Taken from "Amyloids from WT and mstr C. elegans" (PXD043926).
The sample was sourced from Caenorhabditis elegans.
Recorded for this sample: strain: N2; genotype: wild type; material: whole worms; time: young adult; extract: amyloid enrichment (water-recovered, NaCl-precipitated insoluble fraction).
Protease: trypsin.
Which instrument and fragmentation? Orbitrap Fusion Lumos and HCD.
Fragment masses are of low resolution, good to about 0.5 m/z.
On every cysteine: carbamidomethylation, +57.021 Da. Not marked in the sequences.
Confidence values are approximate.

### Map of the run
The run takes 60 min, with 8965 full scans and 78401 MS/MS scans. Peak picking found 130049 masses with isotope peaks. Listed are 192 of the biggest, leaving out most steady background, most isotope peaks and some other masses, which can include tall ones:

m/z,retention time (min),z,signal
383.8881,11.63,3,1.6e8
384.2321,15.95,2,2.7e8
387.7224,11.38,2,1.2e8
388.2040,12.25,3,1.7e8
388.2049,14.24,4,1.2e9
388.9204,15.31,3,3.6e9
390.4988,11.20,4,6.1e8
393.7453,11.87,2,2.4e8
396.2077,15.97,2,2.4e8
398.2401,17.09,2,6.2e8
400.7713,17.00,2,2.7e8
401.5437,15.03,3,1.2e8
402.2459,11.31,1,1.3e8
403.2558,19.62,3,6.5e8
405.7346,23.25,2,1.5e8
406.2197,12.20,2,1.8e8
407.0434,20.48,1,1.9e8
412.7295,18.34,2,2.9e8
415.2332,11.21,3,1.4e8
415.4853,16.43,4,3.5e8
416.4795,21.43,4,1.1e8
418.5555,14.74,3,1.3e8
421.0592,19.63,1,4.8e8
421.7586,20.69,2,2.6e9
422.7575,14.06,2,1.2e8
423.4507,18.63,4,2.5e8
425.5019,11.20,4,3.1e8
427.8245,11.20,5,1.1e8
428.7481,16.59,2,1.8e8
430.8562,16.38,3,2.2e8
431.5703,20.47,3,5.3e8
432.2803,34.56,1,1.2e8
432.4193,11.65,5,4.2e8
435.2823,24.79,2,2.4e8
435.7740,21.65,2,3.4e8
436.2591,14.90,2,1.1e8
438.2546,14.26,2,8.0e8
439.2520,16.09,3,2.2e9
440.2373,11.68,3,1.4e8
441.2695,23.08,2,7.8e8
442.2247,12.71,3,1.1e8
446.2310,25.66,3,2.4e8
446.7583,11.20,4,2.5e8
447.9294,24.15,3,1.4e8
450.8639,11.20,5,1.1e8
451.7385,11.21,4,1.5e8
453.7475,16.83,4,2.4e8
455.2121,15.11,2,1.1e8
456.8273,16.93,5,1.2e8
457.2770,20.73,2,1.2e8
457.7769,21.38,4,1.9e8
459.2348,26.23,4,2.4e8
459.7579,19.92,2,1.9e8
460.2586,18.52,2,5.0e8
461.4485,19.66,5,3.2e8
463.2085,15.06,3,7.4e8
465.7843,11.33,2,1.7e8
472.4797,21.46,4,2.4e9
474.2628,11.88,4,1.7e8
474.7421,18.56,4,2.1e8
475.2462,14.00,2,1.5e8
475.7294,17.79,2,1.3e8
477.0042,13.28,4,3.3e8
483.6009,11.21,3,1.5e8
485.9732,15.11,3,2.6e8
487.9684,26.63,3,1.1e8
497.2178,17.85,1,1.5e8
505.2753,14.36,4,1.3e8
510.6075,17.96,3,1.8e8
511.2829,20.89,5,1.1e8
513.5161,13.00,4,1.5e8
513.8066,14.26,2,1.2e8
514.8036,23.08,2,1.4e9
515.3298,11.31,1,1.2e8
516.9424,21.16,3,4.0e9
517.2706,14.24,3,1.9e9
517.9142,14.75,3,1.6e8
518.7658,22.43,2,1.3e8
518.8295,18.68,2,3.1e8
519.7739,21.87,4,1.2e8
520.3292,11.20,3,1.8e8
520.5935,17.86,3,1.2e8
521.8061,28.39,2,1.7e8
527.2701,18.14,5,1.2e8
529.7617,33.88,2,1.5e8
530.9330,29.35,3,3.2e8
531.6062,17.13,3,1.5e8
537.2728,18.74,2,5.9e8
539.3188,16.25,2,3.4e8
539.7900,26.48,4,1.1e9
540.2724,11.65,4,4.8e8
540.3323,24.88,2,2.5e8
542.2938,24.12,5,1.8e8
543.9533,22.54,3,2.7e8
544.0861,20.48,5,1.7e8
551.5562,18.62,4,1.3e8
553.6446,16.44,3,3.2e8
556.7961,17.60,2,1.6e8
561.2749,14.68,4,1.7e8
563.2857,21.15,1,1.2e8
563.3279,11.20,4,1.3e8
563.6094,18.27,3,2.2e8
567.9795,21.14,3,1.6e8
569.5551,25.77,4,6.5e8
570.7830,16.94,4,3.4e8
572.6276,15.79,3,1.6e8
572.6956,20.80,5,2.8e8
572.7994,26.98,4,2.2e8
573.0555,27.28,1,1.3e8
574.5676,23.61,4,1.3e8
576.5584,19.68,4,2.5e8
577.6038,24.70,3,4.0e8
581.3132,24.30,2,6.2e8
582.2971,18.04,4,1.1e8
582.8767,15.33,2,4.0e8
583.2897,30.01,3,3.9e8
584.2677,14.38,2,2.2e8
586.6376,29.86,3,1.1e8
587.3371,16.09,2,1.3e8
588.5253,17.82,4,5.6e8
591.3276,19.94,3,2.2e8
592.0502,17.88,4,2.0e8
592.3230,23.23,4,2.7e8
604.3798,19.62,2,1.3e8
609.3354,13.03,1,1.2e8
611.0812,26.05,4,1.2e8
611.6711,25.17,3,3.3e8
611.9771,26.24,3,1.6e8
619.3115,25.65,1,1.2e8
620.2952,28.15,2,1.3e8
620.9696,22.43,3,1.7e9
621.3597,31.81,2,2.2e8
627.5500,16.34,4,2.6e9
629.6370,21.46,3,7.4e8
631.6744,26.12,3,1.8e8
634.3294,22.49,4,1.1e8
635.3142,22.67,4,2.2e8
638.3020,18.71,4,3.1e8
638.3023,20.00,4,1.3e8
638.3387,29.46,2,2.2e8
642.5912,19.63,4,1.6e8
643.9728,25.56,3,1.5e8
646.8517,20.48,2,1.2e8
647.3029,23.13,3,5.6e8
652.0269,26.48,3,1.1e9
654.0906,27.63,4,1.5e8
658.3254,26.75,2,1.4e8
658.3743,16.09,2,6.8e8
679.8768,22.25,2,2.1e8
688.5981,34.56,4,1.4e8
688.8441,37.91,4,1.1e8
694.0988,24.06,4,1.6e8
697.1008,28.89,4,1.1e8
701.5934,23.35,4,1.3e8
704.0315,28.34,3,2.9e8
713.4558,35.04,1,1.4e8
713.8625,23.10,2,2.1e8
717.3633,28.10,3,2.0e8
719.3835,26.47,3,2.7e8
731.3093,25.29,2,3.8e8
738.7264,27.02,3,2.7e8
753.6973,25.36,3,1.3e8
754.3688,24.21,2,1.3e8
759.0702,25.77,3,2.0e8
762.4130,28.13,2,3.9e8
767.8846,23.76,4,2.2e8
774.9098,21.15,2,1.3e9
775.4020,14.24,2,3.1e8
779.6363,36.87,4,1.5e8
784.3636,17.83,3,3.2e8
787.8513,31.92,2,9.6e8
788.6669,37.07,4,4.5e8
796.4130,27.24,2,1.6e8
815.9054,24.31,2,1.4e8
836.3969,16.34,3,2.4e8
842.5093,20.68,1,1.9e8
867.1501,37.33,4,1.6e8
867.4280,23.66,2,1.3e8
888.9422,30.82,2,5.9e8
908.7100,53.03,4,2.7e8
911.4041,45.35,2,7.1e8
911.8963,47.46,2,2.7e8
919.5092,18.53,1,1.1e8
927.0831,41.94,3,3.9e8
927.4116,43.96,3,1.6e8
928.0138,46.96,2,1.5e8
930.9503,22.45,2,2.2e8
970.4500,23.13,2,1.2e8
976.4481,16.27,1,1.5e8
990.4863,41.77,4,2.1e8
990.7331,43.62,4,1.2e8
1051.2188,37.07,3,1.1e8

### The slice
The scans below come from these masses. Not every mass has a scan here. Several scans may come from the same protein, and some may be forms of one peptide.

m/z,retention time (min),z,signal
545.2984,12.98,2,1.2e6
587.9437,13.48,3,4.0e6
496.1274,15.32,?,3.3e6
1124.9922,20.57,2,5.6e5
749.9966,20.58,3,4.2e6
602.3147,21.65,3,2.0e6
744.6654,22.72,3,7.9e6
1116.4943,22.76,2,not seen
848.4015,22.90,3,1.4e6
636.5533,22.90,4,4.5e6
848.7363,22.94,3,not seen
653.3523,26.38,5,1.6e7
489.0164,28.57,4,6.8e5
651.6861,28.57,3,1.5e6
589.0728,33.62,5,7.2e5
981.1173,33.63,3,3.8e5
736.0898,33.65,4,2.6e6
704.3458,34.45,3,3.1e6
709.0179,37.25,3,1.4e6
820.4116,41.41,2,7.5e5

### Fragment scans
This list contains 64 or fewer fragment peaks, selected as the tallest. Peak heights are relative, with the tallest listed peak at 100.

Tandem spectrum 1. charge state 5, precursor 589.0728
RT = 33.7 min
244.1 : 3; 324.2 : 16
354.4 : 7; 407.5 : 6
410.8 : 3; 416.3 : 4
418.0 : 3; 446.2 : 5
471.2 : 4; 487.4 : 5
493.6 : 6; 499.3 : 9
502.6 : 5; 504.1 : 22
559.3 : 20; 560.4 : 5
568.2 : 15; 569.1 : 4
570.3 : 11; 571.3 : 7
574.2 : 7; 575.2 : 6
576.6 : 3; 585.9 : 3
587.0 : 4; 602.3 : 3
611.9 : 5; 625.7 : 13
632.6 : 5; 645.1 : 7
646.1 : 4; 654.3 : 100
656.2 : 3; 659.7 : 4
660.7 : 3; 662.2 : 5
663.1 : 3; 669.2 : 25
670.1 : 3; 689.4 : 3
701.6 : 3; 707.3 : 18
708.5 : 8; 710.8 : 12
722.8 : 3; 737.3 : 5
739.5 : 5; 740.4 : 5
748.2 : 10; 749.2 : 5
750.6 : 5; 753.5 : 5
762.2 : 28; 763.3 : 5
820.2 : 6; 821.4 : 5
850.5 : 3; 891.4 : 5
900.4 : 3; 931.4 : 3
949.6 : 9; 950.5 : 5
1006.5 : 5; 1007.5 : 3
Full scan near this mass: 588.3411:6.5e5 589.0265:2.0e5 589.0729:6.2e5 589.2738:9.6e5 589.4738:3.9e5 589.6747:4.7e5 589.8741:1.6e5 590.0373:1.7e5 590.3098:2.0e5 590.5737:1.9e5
Candidates:
- WHFYDTVKGSDWLGDQDAIHYMTR, probability 99%
Peak assignments: 654.3 -> y11^2, 762.2 -> b12^2, 669.2 -> b11^2, 504.1 -> y8^2, 707.3 -> y5, 324.2 -> b2, 568.2 -> b9^2 or y9^2, 625.7 -> y10^2, 710.8 -> y12^2, 570.3 -> y4, 949.6 -> b7, 708.5 -> y5+i, 891.4 -> y7, 1006.5 -> y8, 950.5 -> b7+i, 471.2 -> b3, 850.5 -> b6, 1007.5 -> y8+i

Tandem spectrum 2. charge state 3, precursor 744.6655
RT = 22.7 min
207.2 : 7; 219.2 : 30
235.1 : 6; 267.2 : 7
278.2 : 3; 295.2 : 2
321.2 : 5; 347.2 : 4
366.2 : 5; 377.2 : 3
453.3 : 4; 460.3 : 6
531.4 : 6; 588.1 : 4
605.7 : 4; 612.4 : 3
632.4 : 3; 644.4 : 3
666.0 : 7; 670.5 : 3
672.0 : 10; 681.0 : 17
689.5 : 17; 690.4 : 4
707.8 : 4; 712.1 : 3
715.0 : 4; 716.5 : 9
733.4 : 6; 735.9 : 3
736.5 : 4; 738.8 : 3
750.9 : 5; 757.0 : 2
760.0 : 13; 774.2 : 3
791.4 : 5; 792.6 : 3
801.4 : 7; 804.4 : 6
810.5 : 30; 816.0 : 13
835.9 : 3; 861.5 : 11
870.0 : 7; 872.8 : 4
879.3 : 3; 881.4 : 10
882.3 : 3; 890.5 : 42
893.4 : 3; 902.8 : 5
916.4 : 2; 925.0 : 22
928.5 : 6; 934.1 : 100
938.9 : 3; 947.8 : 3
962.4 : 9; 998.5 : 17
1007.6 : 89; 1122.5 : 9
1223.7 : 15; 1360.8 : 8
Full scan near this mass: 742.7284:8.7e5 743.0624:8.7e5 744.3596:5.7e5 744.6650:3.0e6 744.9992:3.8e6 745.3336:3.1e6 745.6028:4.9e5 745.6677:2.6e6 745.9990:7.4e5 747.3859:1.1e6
Candidates:
- AFFSCTSAHTCTGDGTALTAR, probability 99%
Peak assignments: 934.1 -> y18^2, 1007.6 -> y19^2, 890.5 -> y17^2, 810.5 -> y16^2, 219.2 -> b2, 925.0 -> y18-H2O^2, 689.5 -> y7, 998.5 -> y19-H2O^2, 681.0 -> y13^2, 1223.7 -> y12, 760.0 -> y15^2, 861.5 -> y9, 881.4 -> y17-H2O^2, 672.0 -> y13-H2O^2 or y19^3, 1122.5 -> y11, 716.5 -> y14^2, 1360.8 -> y13, 801.4 -> b7, 531.4 -> y5, 804.4 -> y8, 460.3 -> y4, 366.2 -> b3, 690.4 -> y7+i, 347.2 -> y3, 453.3 -> b4, 632.4 -> y6, 612.4 -> y12^2

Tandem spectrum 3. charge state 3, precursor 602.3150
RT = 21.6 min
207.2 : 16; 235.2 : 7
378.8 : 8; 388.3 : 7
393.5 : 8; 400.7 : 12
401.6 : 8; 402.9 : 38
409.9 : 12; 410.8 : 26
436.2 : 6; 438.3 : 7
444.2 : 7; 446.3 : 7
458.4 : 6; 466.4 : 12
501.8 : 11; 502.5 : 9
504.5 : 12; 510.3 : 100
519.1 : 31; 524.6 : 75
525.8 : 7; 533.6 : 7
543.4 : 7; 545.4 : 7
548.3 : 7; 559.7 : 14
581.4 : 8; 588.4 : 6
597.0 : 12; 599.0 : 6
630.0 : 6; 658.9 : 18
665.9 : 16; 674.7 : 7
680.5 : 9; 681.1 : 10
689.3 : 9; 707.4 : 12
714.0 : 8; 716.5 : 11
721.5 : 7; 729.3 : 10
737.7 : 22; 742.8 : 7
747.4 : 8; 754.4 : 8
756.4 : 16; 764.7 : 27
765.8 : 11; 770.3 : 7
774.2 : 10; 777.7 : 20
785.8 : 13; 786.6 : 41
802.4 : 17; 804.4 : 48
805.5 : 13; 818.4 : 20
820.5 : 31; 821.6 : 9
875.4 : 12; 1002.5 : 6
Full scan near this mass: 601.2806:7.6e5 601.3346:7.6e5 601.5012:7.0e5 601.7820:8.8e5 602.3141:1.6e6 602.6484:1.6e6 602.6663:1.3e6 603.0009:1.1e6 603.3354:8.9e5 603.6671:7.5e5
Candidates:
- YAPNAK(+43.01)DLASRDVVSR, probability 80%
Peak assignments: 524.6 -> y14^3, 737.7 -> y13^2, 818.4 -> y7, 207.2 -> a2, 559.7 -> y10^2, 785.8 -> y14^2, 409.9 -> y7^2, 501.8 -> y9^2, 680.5 -> y12^2, 714.0 -> b13-H2O^2, 235.2 -> b2, 446.3 -> b4, 1002.5 -> y9, 436.2 -> y8-H2O^2

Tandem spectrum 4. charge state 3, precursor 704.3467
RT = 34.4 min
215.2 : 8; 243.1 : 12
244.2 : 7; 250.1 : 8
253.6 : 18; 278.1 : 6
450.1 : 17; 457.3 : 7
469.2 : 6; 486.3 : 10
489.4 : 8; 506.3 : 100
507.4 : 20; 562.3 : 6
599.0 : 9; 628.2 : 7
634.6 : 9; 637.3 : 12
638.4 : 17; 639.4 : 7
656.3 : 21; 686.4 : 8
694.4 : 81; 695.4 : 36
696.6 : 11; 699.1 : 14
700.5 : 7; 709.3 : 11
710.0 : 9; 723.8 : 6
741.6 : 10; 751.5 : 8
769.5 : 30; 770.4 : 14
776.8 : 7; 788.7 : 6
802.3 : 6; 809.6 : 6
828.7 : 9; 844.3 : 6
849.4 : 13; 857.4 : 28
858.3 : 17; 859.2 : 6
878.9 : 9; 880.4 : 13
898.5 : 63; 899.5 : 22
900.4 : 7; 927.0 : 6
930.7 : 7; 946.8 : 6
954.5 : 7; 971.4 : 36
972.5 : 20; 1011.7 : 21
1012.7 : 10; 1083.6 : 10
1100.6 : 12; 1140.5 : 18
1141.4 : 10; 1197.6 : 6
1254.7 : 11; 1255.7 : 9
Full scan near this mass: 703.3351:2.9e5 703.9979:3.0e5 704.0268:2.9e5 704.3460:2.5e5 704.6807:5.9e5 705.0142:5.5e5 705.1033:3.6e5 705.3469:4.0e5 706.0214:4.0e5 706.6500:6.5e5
Candidates:
- EAERAVIELENYGMPFSR, probability 99%
Peak assignments: 506.3 -> y4, 694.4 -> y6, 898.5 -> b8, 971.4 -> y8, 695.4 -> y6+i, 769.5 -> b7, 857.4 -> y7, 899.5 -> b8+i, 656.3 -> b6, 1011.7 -> b9, 507.4 -> y4+i, 972.5 -> y8+i, 1140.5 -> b10, 253.6 -> y4^2, 638.4 -> b6-H2O, 858.3 -> y7+i, 770.4 -> b7+i, 880.4 -> b8-H2O, 1100.6 -> y9, 637.3 -> y5, 1254.7 -> b11, 709.3 -> b12^2, 1012.7 -> b9+i, 1141.4 -> b10+i, 486.3 -> b4 or y8^2, 1255.7 -> b11+i, 751.5 -> b7-H2O, 954.5 -> y8-NH3, 700.5 -> b12-H2O^2, 469.2 -> b4-NH3

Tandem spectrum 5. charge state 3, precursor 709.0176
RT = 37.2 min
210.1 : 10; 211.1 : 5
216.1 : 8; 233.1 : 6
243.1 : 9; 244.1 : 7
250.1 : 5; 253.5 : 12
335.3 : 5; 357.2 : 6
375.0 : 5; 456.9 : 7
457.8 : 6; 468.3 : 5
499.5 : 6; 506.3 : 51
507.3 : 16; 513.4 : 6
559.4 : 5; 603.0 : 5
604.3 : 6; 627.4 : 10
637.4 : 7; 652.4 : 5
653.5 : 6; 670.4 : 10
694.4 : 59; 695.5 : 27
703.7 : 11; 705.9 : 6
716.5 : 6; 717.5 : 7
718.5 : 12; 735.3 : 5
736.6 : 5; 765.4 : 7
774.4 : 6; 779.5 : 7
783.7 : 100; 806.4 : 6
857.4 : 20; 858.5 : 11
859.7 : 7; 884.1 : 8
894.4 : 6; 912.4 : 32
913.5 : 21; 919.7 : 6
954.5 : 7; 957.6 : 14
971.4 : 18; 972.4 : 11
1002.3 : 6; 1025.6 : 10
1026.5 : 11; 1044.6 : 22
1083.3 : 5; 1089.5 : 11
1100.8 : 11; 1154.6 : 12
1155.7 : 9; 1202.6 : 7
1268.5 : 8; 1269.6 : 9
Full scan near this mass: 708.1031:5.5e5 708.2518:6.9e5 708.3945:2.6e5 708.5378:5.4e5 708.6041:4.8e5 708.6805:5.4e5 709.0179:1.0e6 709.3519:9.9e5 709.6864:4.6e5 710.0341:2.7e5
Candidates:
- EAERAIIELENYGMPFSR, probability 99%
Peak assignments: 694.4 -> y6, 506.3 -> y4, 912.4 -> b8, 695.5 -> y6+i, 913.5 -> b8+i, 857.4 -> y7, 971.4 -> y8, 507.3 -> y4+i, 1154.6 -> b10, 858.5 -> y7+i, 972.4 -> y8+i, 670.4 -> b6, 1025.6 -> b9, 1155.7 -> b10+i, 1268.5 -> b11, 637.4 -> y5, 765.4 -> b7-H2O, 456.9 -> b8^2, 716.5 -> b12^2, 513.4 -> b9^2, 652.4 -> b6-H2O, 468.3 -> b4-H2O

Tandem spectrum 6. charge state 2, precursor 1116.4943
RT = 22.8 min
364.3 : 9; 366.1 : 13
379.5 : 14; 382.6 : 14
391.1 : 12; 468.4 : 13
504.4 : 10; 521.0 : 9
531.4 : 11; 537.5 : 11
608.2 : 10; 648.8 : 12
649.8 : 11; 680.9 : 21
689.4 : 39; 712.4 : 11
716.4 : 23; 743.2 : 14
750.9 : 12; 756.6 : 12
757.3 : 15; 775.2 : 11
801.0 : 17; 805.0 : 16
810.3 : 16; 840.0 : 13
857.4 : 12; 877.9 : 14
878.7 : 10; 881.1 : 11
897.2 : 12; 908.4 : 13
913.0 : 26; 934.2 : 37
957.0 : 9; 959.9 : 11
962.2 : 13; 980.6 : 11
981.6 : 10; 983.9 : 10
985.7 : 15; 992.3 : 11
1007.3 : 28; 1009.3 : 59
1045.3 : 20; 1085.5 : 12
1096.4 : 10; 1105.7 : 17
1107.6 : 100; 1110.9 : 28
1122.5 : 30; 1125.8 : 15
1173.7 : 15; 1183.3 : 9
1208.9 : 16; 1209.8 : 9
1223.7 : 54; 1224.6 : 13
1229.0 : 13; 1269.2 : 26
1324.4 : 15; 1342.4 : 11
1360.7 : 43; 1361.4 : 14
Same neutral mass as scan 2, at another charge and at about the same time. Shared peaks include that scan's y7, y11, y12, y13, y13^2, y14^2, y16^2 and y18^2.
Candidates:
- AFFSCTSAHTCTGDGTALTAR, probability 99%
Peak assignments: 1107.6 -> p-H2O^2, 1009.3 -> b9, 1223.7 -> y12, 1360.7 -> y13, 689.4 -> y7, 934.2 -> y18^2, 1122.5 -> y11, 716.4 -> y14^2, 680.9 -> y13^2, 810.3 -> y16^2, 1224.6 -> y12+i, 366.1 -> b3, 531.4 -> y5

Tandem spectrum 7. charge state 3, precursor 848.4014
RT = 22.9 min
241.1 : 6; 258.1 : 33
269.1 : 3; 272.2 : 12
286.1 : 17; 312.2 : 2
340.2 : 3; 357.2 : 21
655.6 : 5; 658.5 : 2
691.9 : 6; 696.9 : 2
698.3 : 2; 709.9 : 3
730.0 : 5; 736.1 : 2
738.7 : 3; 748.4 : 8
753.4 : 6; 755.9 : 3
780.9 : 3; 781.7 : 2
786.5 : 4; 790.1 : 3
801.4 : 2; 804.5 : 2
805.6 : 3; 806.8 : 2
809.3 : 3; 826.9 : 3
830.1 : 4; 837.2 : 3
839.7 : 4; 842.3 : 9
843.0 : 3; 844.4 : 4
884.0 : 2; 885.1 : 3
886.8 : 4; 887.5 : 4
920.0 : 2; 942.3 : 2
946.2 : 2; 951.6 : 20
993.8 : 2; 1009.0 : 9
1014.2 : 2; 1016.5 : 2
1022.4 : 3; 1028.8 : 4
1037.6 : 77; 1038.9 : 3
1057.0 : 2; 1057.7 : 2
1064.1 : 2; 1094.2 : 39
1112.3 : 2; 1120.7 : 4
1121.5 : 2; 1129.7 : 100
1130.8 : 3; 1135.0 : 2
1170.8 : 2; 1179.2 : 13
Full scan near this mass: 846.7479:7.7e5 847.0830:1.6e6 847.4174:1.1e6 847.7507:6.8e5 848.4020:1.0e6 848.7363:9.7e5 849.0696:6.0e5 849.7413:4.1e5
Candidates:
- WVAIGDENYGEGSSREHAALEPR, probability 99%
Peak assignments: 1129.7 -> y21^2, 1037.6 -> y19^2, 1094.2 -> y20^2, 258.1 -> a2, 357.2 -> b3, 951.6 -> y17^2, 286.1 -> b2, 1179.2 -> y22^2, 272.2 -> y2, 842.3 -> p-H2O^3, 1009.0 -> y18^2, 748.4 -> y14^2, 655.6 -> y12^2, 830.1 -> y15^2

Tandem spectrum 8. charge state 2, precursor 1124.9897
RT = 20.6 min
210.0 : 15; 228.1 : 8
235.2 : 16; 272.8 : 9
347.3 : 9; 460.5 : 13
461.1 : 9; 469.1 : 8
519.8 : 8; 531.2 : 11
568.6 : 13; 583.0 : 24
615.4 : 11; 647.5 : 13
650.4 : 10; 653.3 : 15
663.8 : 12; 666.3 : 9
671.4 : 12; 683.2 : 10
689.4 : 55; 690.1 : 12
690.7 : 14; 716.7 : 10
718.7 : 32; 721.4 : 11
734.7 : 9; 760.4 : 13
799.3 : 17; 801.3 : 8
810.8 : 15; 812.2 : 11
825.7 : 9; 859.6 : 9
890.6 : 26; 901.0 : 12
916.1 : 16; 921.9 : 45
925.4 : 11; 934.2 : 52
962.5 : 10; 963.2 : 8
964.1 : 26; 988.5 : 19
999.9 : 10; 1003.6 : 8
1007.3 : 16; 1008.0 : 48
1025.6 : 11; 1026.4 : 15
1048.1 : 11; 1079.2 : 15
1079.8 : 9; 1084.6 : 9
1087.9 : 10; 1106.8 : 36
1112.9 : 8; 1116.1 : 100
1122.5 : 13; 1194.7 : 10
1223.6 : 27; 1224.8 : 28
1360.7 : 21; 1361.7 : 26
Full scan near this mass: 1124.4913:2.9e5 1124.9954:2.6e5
Candidates:
- AYFSCTSAHTCTGDGTALTAR selected as M+1, probability 99%
Peak assignments: 689.4 -> y7, 934.2 -> y18^2, 1223.6 -> y12, 890.6 -> y17^2, 1360.7 -> y13, 799.3 -> b7-H2O, 235.2 -> b2, 1122.5 -> y11, 460.5 -> y4, 671.4 -> y7-H2O, 531.2 -> y5, 1025.6 -> b9, 615.4 -> y6-NH3, 962.5 -> y10, 347.3 -> y3, 469.1 -> b4, 228.1 -> y2-H2O

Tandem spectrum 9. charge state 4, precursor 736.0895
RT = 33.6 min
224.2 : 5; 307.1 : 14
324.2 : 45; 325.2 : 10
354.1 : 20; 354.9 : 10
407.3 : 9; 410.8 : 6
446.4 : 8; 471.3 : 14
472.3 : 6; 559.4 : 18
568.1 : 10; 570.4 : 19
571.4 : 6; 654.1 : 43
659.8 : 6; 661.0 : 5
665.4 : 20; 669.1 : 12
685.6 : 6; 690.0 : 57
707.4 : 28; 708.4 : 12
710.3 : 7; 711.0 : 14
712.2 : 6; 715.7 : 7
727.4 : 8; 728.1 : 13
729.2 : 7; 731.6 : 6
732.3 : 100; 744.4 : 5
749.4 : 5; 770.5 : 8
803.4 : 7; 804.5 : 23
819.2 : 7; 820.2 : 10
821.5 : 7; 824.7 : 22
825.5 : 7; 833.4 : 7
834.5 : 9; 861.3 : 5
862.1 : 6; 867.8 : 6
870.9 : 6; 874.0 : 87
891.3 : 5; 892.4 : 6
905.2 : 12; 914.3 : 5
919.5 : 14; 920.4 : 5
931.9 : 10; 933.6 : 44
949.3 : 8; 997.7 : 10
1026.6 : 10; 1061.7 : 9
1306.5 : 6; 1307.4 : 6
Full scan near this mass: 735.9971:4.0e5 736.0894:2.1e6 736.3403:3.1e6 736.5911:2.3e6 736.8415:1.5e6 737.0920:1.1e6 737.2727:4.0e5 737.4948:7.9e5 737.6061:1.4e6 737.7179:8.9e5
Same neutral mass as scan 1, in a different charge state and at about the same time. Recurring here: scan 1's b3, b7, b11^2, y4, y5, y7, y11^2 and y12^2.
Candidates:
- WHFYDTVKGSDWLGDQDAIHYMTR, probability 99%
Peak assignments: 324.2 -> b2, 654.1 -> y11^2, 707.4 -> y5, 824.7 -> y21^3, 665.4 -> y17^3, 354.1 -> y5^2, 570.4 -> y4, 919.5 -> y23^3, 471.3 -> b3, 669.1 -> b11^2, 708.4 -> y5+i, 568.1 -> b9^2 or y9^2, 820.2 -> y6, 1061.7 -> b18^2, 407.3 -> y3, 949.3 -> b7, 446.4 -> y7^2, 710.3 -> y12^2, 571.4 -> y4+i, 410.8 -> y6^2, 1307.4 -> y11+i, 1306.5 -> y11, 891.3 -> y7, 749.4 -> b5

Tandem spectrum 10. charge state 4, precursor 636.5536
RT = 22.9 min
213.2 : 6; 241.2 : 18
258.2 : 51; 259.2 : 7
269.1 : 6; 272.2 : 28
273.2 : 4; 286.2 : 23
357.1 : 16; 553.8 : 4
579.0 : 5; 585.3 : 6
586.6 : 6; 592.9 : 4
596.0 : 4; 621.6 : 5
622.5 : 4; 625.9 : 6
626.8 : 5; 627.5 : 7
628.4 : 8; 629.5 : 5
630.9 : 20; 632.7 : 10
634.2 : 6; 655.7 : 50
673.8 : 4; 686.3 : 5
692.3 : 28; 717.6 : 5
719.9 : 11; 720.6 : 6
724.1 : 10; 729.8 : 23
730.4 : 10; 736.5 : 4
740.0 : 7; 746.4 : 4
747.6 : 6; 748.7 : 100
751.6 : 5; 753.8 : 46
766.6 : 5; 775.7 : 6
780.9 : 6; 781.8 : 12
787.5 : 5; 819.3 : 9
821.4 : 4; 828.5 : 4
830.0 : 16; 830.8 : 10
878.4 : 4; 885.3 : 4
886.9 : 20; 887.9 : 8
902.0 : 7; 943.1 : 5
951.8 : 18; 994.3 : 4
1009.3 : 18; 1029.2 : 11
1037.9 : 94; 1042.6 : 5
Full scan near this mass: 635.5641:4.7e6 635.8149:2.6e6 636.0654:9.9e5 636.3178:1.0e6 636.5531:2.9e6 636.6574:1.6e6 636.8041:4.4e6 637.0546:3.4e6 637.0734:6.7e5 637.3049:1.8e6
Same neutral mass as scan 7, at another charge and at about the same time. The peaks in common include that scan's b3, y2, y12^2, y14^2, y15^2, y17^2, y18^2 and y19^2.
Candidates:
- WVAIGDENYGEGSSREHAALEPR, probability 99%
Peak assignments: 748.7 -> y14^2, 1037.9 -> y19^2, 258.2 -> a2, 655.7 -> y12^2, 753.8 -> y21^3, 692.3 -> y19^3, 272.2 -> y2, 286.2 -> b2, 729.8 -> y20^3, 886.9 -> y16^2, 951.8 -> y17^2, 1009.3 -> y18^2, 830.0 -> y15^2, 357.1 -> b3, 719.9 -> y13^2, 585.3 -> y5, 885.3 -> b8

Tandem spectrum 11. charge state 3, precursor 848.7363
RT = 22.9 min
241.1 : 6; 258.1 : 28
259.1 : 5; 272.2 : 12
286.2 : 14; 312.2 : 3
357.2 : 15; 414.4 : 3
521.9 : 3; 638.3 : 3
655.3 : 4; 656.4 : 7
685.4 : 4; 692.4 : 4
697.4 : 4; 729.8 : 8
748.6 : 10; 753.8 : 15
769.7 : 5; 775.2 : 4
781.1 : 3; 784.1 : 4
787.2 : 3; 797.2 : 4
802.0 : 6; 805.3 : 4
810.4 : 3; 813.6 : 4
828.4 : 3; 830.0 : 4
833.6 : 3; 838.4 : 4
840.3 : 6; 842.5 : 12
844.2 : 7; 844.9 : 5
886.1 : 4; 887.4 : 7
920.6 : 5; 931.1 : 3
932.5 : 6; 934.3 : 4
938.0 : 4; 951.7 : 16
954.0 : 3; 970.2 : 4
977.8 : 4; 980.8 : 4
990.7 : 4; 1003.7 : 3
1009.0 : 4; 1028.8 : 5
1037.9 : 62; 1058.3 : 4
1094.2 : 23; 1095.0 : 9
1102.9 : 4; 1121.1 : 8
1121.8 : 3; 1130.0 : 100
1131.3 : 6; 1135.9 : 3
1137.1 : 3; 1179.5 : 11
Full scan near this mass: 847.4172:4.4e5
Candidates:
- WVAIGDENYGEGSSREHAALEPR selected as M+1, probability 85%
- WVAIGDEN(+0.98)YGEGSSREHAALEPR, probability 15%
Peak assignments (first sequence): 1130.0 -> y21^2, 1037.9 -> y19^2, 258.1 -> a2, 1094.2 -> y20^2, 951.7 -> y17^2, 357.2 -> b3, 753.8 -> y21^3, 286.2 -> b2, 842.5 -> p-H2O^3, 272.2 -> y2, 1179.5 -> y22^2, 748.6 -> y14^2, 729.8 -> y20^3, 656.4 -> y6, 1009.0 -> y18^2, 830.0 -> y15^2

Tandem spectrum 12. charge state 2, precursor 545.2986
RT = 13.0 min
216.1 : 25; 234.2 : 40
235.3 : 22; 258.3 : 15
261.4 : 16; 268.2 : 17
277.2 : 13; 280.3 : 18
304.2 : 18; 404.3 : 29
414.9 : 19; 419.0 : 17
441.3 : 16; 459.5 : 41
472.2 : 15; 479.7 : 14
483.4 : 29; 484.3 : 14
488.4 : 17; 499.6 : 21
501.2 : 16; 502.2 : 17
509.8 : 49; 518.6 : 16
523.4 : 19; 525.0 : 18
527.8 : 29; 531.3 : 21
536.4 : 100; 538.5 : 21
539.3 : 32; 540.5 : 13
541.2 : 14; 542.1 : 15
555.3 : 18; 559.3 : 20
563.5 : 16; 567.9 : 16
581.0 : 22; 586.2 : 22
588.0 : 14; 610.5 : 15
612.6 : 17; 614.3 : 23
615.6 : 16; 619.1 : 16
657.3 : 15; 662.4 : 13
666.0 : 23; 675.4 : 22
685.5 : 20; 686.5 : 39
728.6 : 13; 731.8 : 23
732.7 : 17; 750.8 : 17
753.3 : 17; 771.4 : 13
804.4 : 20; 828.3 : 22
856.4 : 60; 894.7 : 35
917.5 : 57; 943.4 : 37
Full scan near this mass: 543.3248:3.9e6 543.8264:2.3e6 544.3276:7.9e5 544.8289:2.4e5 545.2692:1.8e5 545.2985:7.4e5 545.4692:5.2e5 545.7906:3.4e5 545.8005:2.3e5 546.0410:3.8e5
Candidates:
- ATIERDGLSK, probability 99%
Peak assignments: 536.4 -> p-H2O^2, 856.4 -> b8, 917.5 -> y8, 509.8 -> y9^2, 459.5 -> y8^2, 234.2 -> y2, 943.4 -> b9, 404.3 -> y4, 216.1 -> y2-H2O, 675.4 -> y6, 804.4 -> y7, 268.2 -> b3-H2O, 657.3 -> y6-H2O

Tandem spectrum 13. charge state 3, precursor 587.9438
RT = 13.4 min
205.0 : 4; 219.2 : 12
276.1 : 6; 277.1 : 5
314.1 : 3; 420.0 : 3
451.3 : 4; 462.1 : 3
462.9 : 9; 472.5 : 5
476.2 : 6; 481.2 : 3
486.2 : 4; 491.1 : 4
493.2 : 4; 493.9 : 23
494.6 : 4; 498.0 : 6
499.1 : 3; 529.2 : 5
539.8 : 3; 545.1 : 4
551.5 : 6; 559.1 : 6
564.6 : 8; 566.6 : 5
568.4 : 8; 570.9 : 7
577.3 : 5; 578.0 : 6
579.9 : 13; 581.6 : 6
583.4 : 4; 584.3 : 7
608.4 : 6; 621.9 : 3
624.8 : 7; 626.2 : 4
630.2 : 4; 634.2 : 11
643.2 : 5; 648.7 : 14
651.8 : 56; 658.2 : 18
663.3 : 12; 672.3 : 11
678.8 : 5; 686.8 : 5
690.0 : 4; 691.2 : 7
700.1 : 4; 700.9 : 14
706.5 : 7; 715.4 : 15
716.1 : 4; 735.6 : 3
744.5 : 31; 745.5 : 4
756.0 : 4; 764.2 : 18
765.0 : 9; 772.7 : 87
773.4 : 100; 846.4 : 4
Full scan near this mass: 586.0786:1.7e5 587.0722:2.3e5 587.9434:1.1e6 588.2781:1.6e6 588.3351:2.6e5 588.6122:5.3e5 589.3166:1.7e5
Candidates:
- AFGGQSNDFGRGGQAHR, probability 70%
Peak assignments: 772.7 -> y15^2, 715.4 -> y13^2, 219.2 -> b2, 462.9 -> b9^2, 568.4 -> y5, 276.1 -> b3

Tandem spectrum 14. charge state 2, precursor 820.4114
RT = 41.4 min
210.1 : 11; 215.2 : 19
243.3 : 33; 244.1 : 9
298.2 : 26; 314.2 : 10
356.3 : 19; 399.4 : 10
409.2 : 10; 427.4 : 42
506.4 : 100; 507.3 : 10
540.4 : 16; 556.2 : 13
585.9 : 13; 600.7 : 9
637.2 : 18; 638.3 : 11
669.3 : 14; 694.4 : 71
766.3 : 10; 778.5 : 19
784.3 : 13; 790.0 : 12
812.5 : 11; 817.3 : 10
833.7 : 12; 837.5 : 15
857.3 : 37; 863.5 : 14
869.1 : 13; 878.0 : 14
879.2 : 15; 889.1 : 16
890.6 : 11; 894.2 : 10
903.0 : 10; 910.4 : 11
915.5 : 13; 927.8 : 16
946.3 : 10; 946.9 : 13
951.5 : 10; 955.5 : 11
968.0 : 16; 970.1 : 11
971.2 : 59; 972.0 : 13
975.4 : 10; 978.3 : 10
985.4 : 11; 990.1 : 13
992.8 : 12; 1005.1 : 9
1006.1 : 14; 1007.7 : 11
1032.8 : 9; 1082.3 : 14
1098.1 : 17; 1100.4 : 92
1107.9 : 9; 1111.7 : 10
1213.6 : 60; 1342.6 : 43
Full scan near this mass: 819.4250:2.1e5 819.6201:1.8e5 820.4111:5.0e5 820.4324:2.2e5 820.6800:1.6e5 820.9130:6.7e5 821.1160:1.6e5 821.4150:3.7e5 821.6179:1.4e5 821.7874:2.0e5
Against scan 5, the neutral mass is about 485.22 Da lighter. Recurring here: that scan's y4, y5, y6, y7 and y8. Moved by the same mass: that scan's b8 to 427.4 (b4 here), b9 to 540.4 (b5 here), b10 to 669.3 (b6 here).
Candidates:
- AIIELENYGMPFSR, probability 99%
Peak assignments: 506.4 -> y4, 1100.4 -> y9, 694.4 -> y6, 1213.6 -> y10, 971.2 -> y8, 1342.6 -> y11, 427.4 -> b4, 857.3 -> y7, 298.2 -> b3, 637.2 -> y5, 540.4 -> b5, 669.3 -> b6, 985.4 -> b9-H2O, 766.3 -> b7-NH3, 399.4 -> a4, 507.3 -> y4+i, 409.2 -> y3 or b4-H2O

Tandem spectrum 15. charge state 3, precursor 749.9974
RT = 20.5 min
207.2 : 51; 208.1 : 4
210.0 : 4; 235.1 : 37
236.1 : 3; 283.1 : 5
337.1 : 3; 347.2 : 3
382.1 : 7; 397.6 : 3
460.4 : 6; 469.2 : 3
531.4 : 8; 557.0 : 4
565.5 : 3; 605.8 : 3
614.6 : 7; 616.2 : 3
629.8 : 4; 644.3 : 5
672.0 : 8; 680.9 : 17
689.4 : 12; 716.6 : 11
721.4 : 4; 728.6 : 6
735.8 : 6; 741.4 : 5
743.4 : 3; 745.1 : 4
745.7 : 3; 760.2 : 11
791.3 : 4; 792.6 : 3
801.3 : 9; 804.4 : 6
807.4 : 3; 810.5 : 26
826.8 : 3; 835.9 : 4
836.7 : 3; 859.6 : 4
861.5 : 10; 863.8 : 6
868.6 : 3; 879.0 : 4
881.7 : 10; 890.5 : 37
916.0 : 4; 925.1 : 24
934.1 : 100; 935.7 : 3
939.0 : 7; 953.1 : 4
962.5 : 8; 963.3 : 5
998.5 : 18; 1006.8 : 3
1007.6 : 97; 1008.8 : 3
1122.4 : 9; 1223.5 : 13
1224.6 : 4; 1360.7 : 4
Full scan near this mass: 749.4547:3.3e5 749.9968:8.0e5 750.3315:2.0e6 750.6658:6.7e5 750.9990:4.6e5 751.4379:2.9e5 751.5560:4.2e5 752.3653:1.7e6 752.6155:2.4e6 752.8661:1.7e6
Candidates:
- AYFSCTSAHTCTGDGTALTAR, probability 99%
Peak assignments: 934.1 -> y18^2, 1007.6 -> y19^2, 207.2 -> a2, 890.5 -> y17^2, 235.1 -> b2, 810.5 -> y16^2, 925.1 -> y18-H2O^2, 998.5 -> y19-H2O^2, 680.9 -> y13^2, 1223.5 -> y12, 689.4 -> y7, 716.6 -> y14^2, 760.2 -> y15^2, 861.5 -> y9, 881.7 -> y17-H2O^2 or y17-NH3^2, 1122.4 -> y11, 801.3 -> y16-H2O^2, 672.0 -> y13-H2O^2 or y19^3, 962.5 -> y10, 531.4 -> y5, 382.1 -> b3, 804.4 -> y8, 460.4 -> y4, 963.3 -> y10+i, 1224.6 -> y12+i, 1360.7 -> y13, 347.2 -> y3, 469.2 -> b4

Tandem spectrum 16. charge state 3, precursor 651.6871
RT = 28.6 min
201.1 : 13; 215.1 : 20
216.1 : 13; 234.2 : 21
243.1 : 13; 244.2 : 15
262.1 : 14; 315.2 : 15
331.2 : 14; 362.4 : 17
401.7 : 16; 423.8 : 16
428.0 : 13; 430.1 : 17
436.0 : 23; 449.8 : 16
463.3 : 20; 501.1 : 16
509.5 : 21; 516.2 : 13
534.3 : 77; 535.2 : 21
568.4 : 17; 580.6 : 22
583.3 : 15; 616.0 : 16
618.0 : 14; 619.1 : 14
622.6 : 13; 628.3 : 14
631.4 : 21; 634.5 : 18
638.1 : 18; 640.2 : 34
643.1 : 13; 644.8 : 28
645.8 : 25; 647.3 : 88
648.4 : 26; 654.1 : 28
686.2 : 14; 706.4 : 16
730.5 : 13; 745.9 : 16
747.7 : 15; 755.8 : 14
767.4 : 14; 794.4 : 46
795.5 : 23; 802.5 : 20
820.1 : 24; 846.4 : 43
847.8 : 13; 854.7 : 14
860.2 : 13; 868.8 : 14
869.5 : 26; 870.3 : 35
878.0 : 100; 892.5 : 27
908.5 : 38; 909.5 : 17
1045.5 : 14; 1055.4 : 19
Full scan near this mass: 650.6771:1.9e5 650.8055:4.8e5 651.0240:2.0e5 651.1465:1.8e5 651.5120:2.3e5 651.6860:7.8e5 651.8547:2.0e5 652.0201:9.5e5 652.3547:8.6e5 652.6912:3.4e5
Candidates:
- AKDLNKEVFNFLATAGSK, probability 99%
Peak assignments: 878.0 -> y16^2, 647.3 -> y7, 534.3 -> y6, 794.4 -> y8, 908.5 -> y9, 654.1 -> b11^2, 648.4 -> y7+i, 820.1 -> y15^2, 795.5 -> y8+i, 234.2 -> y2, 535.2 -> y6+i, 463.3 -> y5, 909.5 -> y9+i, 745.9 -> b13^2, 706.4 -> y13^2, 449.8 -> b8^2, 315.2 -> b3

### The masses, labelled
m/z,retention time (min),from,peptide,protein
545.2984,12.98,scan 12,ATIERDGLSK,aco-2
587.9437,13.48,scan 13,AFGGQSNDFGRGGQAHR (uncertain),"sdha-1, if the peptide is right"
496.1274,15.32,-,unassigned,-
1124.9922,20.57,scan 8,AYFSCTSAHTCTGDGTALTAR selected as M+1,a variant or close relative of sdha-1
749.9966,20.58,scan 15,AYFSCTSAHTCTGDGTALTAR,a variant or close relative of sdha-1
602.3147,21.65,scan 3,YAPNAK(+43.01)DLASRDVVSR (uncertain),"sdha-1, if the peptide is right"
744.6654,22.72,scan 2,AFFSCTSAHTCTGDGTALTAR,sdha-1
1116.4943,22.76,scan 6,AFFSCTSAHTCTGDGTALTAR,sdha-1
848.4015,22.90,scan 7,WVAIGDENYGEGSSREHAALEPR,aco-2
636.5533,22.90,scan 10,WVAIGDENYGEGSSREHAALEPR,aco-2
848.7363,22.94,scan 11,WVAIGDENYGEGSSREHAALEPR selected as M+1,aco-2
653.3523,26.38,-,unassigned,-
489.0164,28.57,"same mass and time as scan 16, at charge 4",AKDLNKEVFNFLATAGSK,aco-2
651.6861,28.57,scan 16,AKDLNKEVFNFLATAGSK,aco-2
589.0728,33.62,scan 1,WHFYDTVKGSDWLGDQDAIHYMTR,sdha-1
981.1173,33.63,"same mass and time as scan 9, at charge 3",WHFYDTVKGSDWLGDQDAIHYMTR,sdha-1
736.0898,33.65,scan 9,WHFYDTVKGSDWLGDQDAIHYMTR,sdha-1
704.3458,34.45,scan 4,EAERAVIELENYGMPFSR,sdha-1
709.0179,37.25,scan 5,EAERAIIELENYGMPFSR,a variant or close relative of sdha-1
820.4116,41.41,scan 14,AIIELENYGMPFSR,a variant or close relative of sdha-1

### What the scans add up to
- Scans 1, 2, 4, 5, 6, 8, 9, 14 and 15: 6 peptides of Succinate dehydrogenase [ubiquinone] flavoprotein subunit, mitochondrial (sdha-1, Q09508) or of its close relatives. Scans 3 and 13 may belong here too.
- Scans 7, 10, 11, 12 and 16: 3 peptides of Probable aconitate hydratase, mitochondrial (aco-2, P34455). These scans cover residues 140-157, 422-431 and 651-673 of its 777 residues.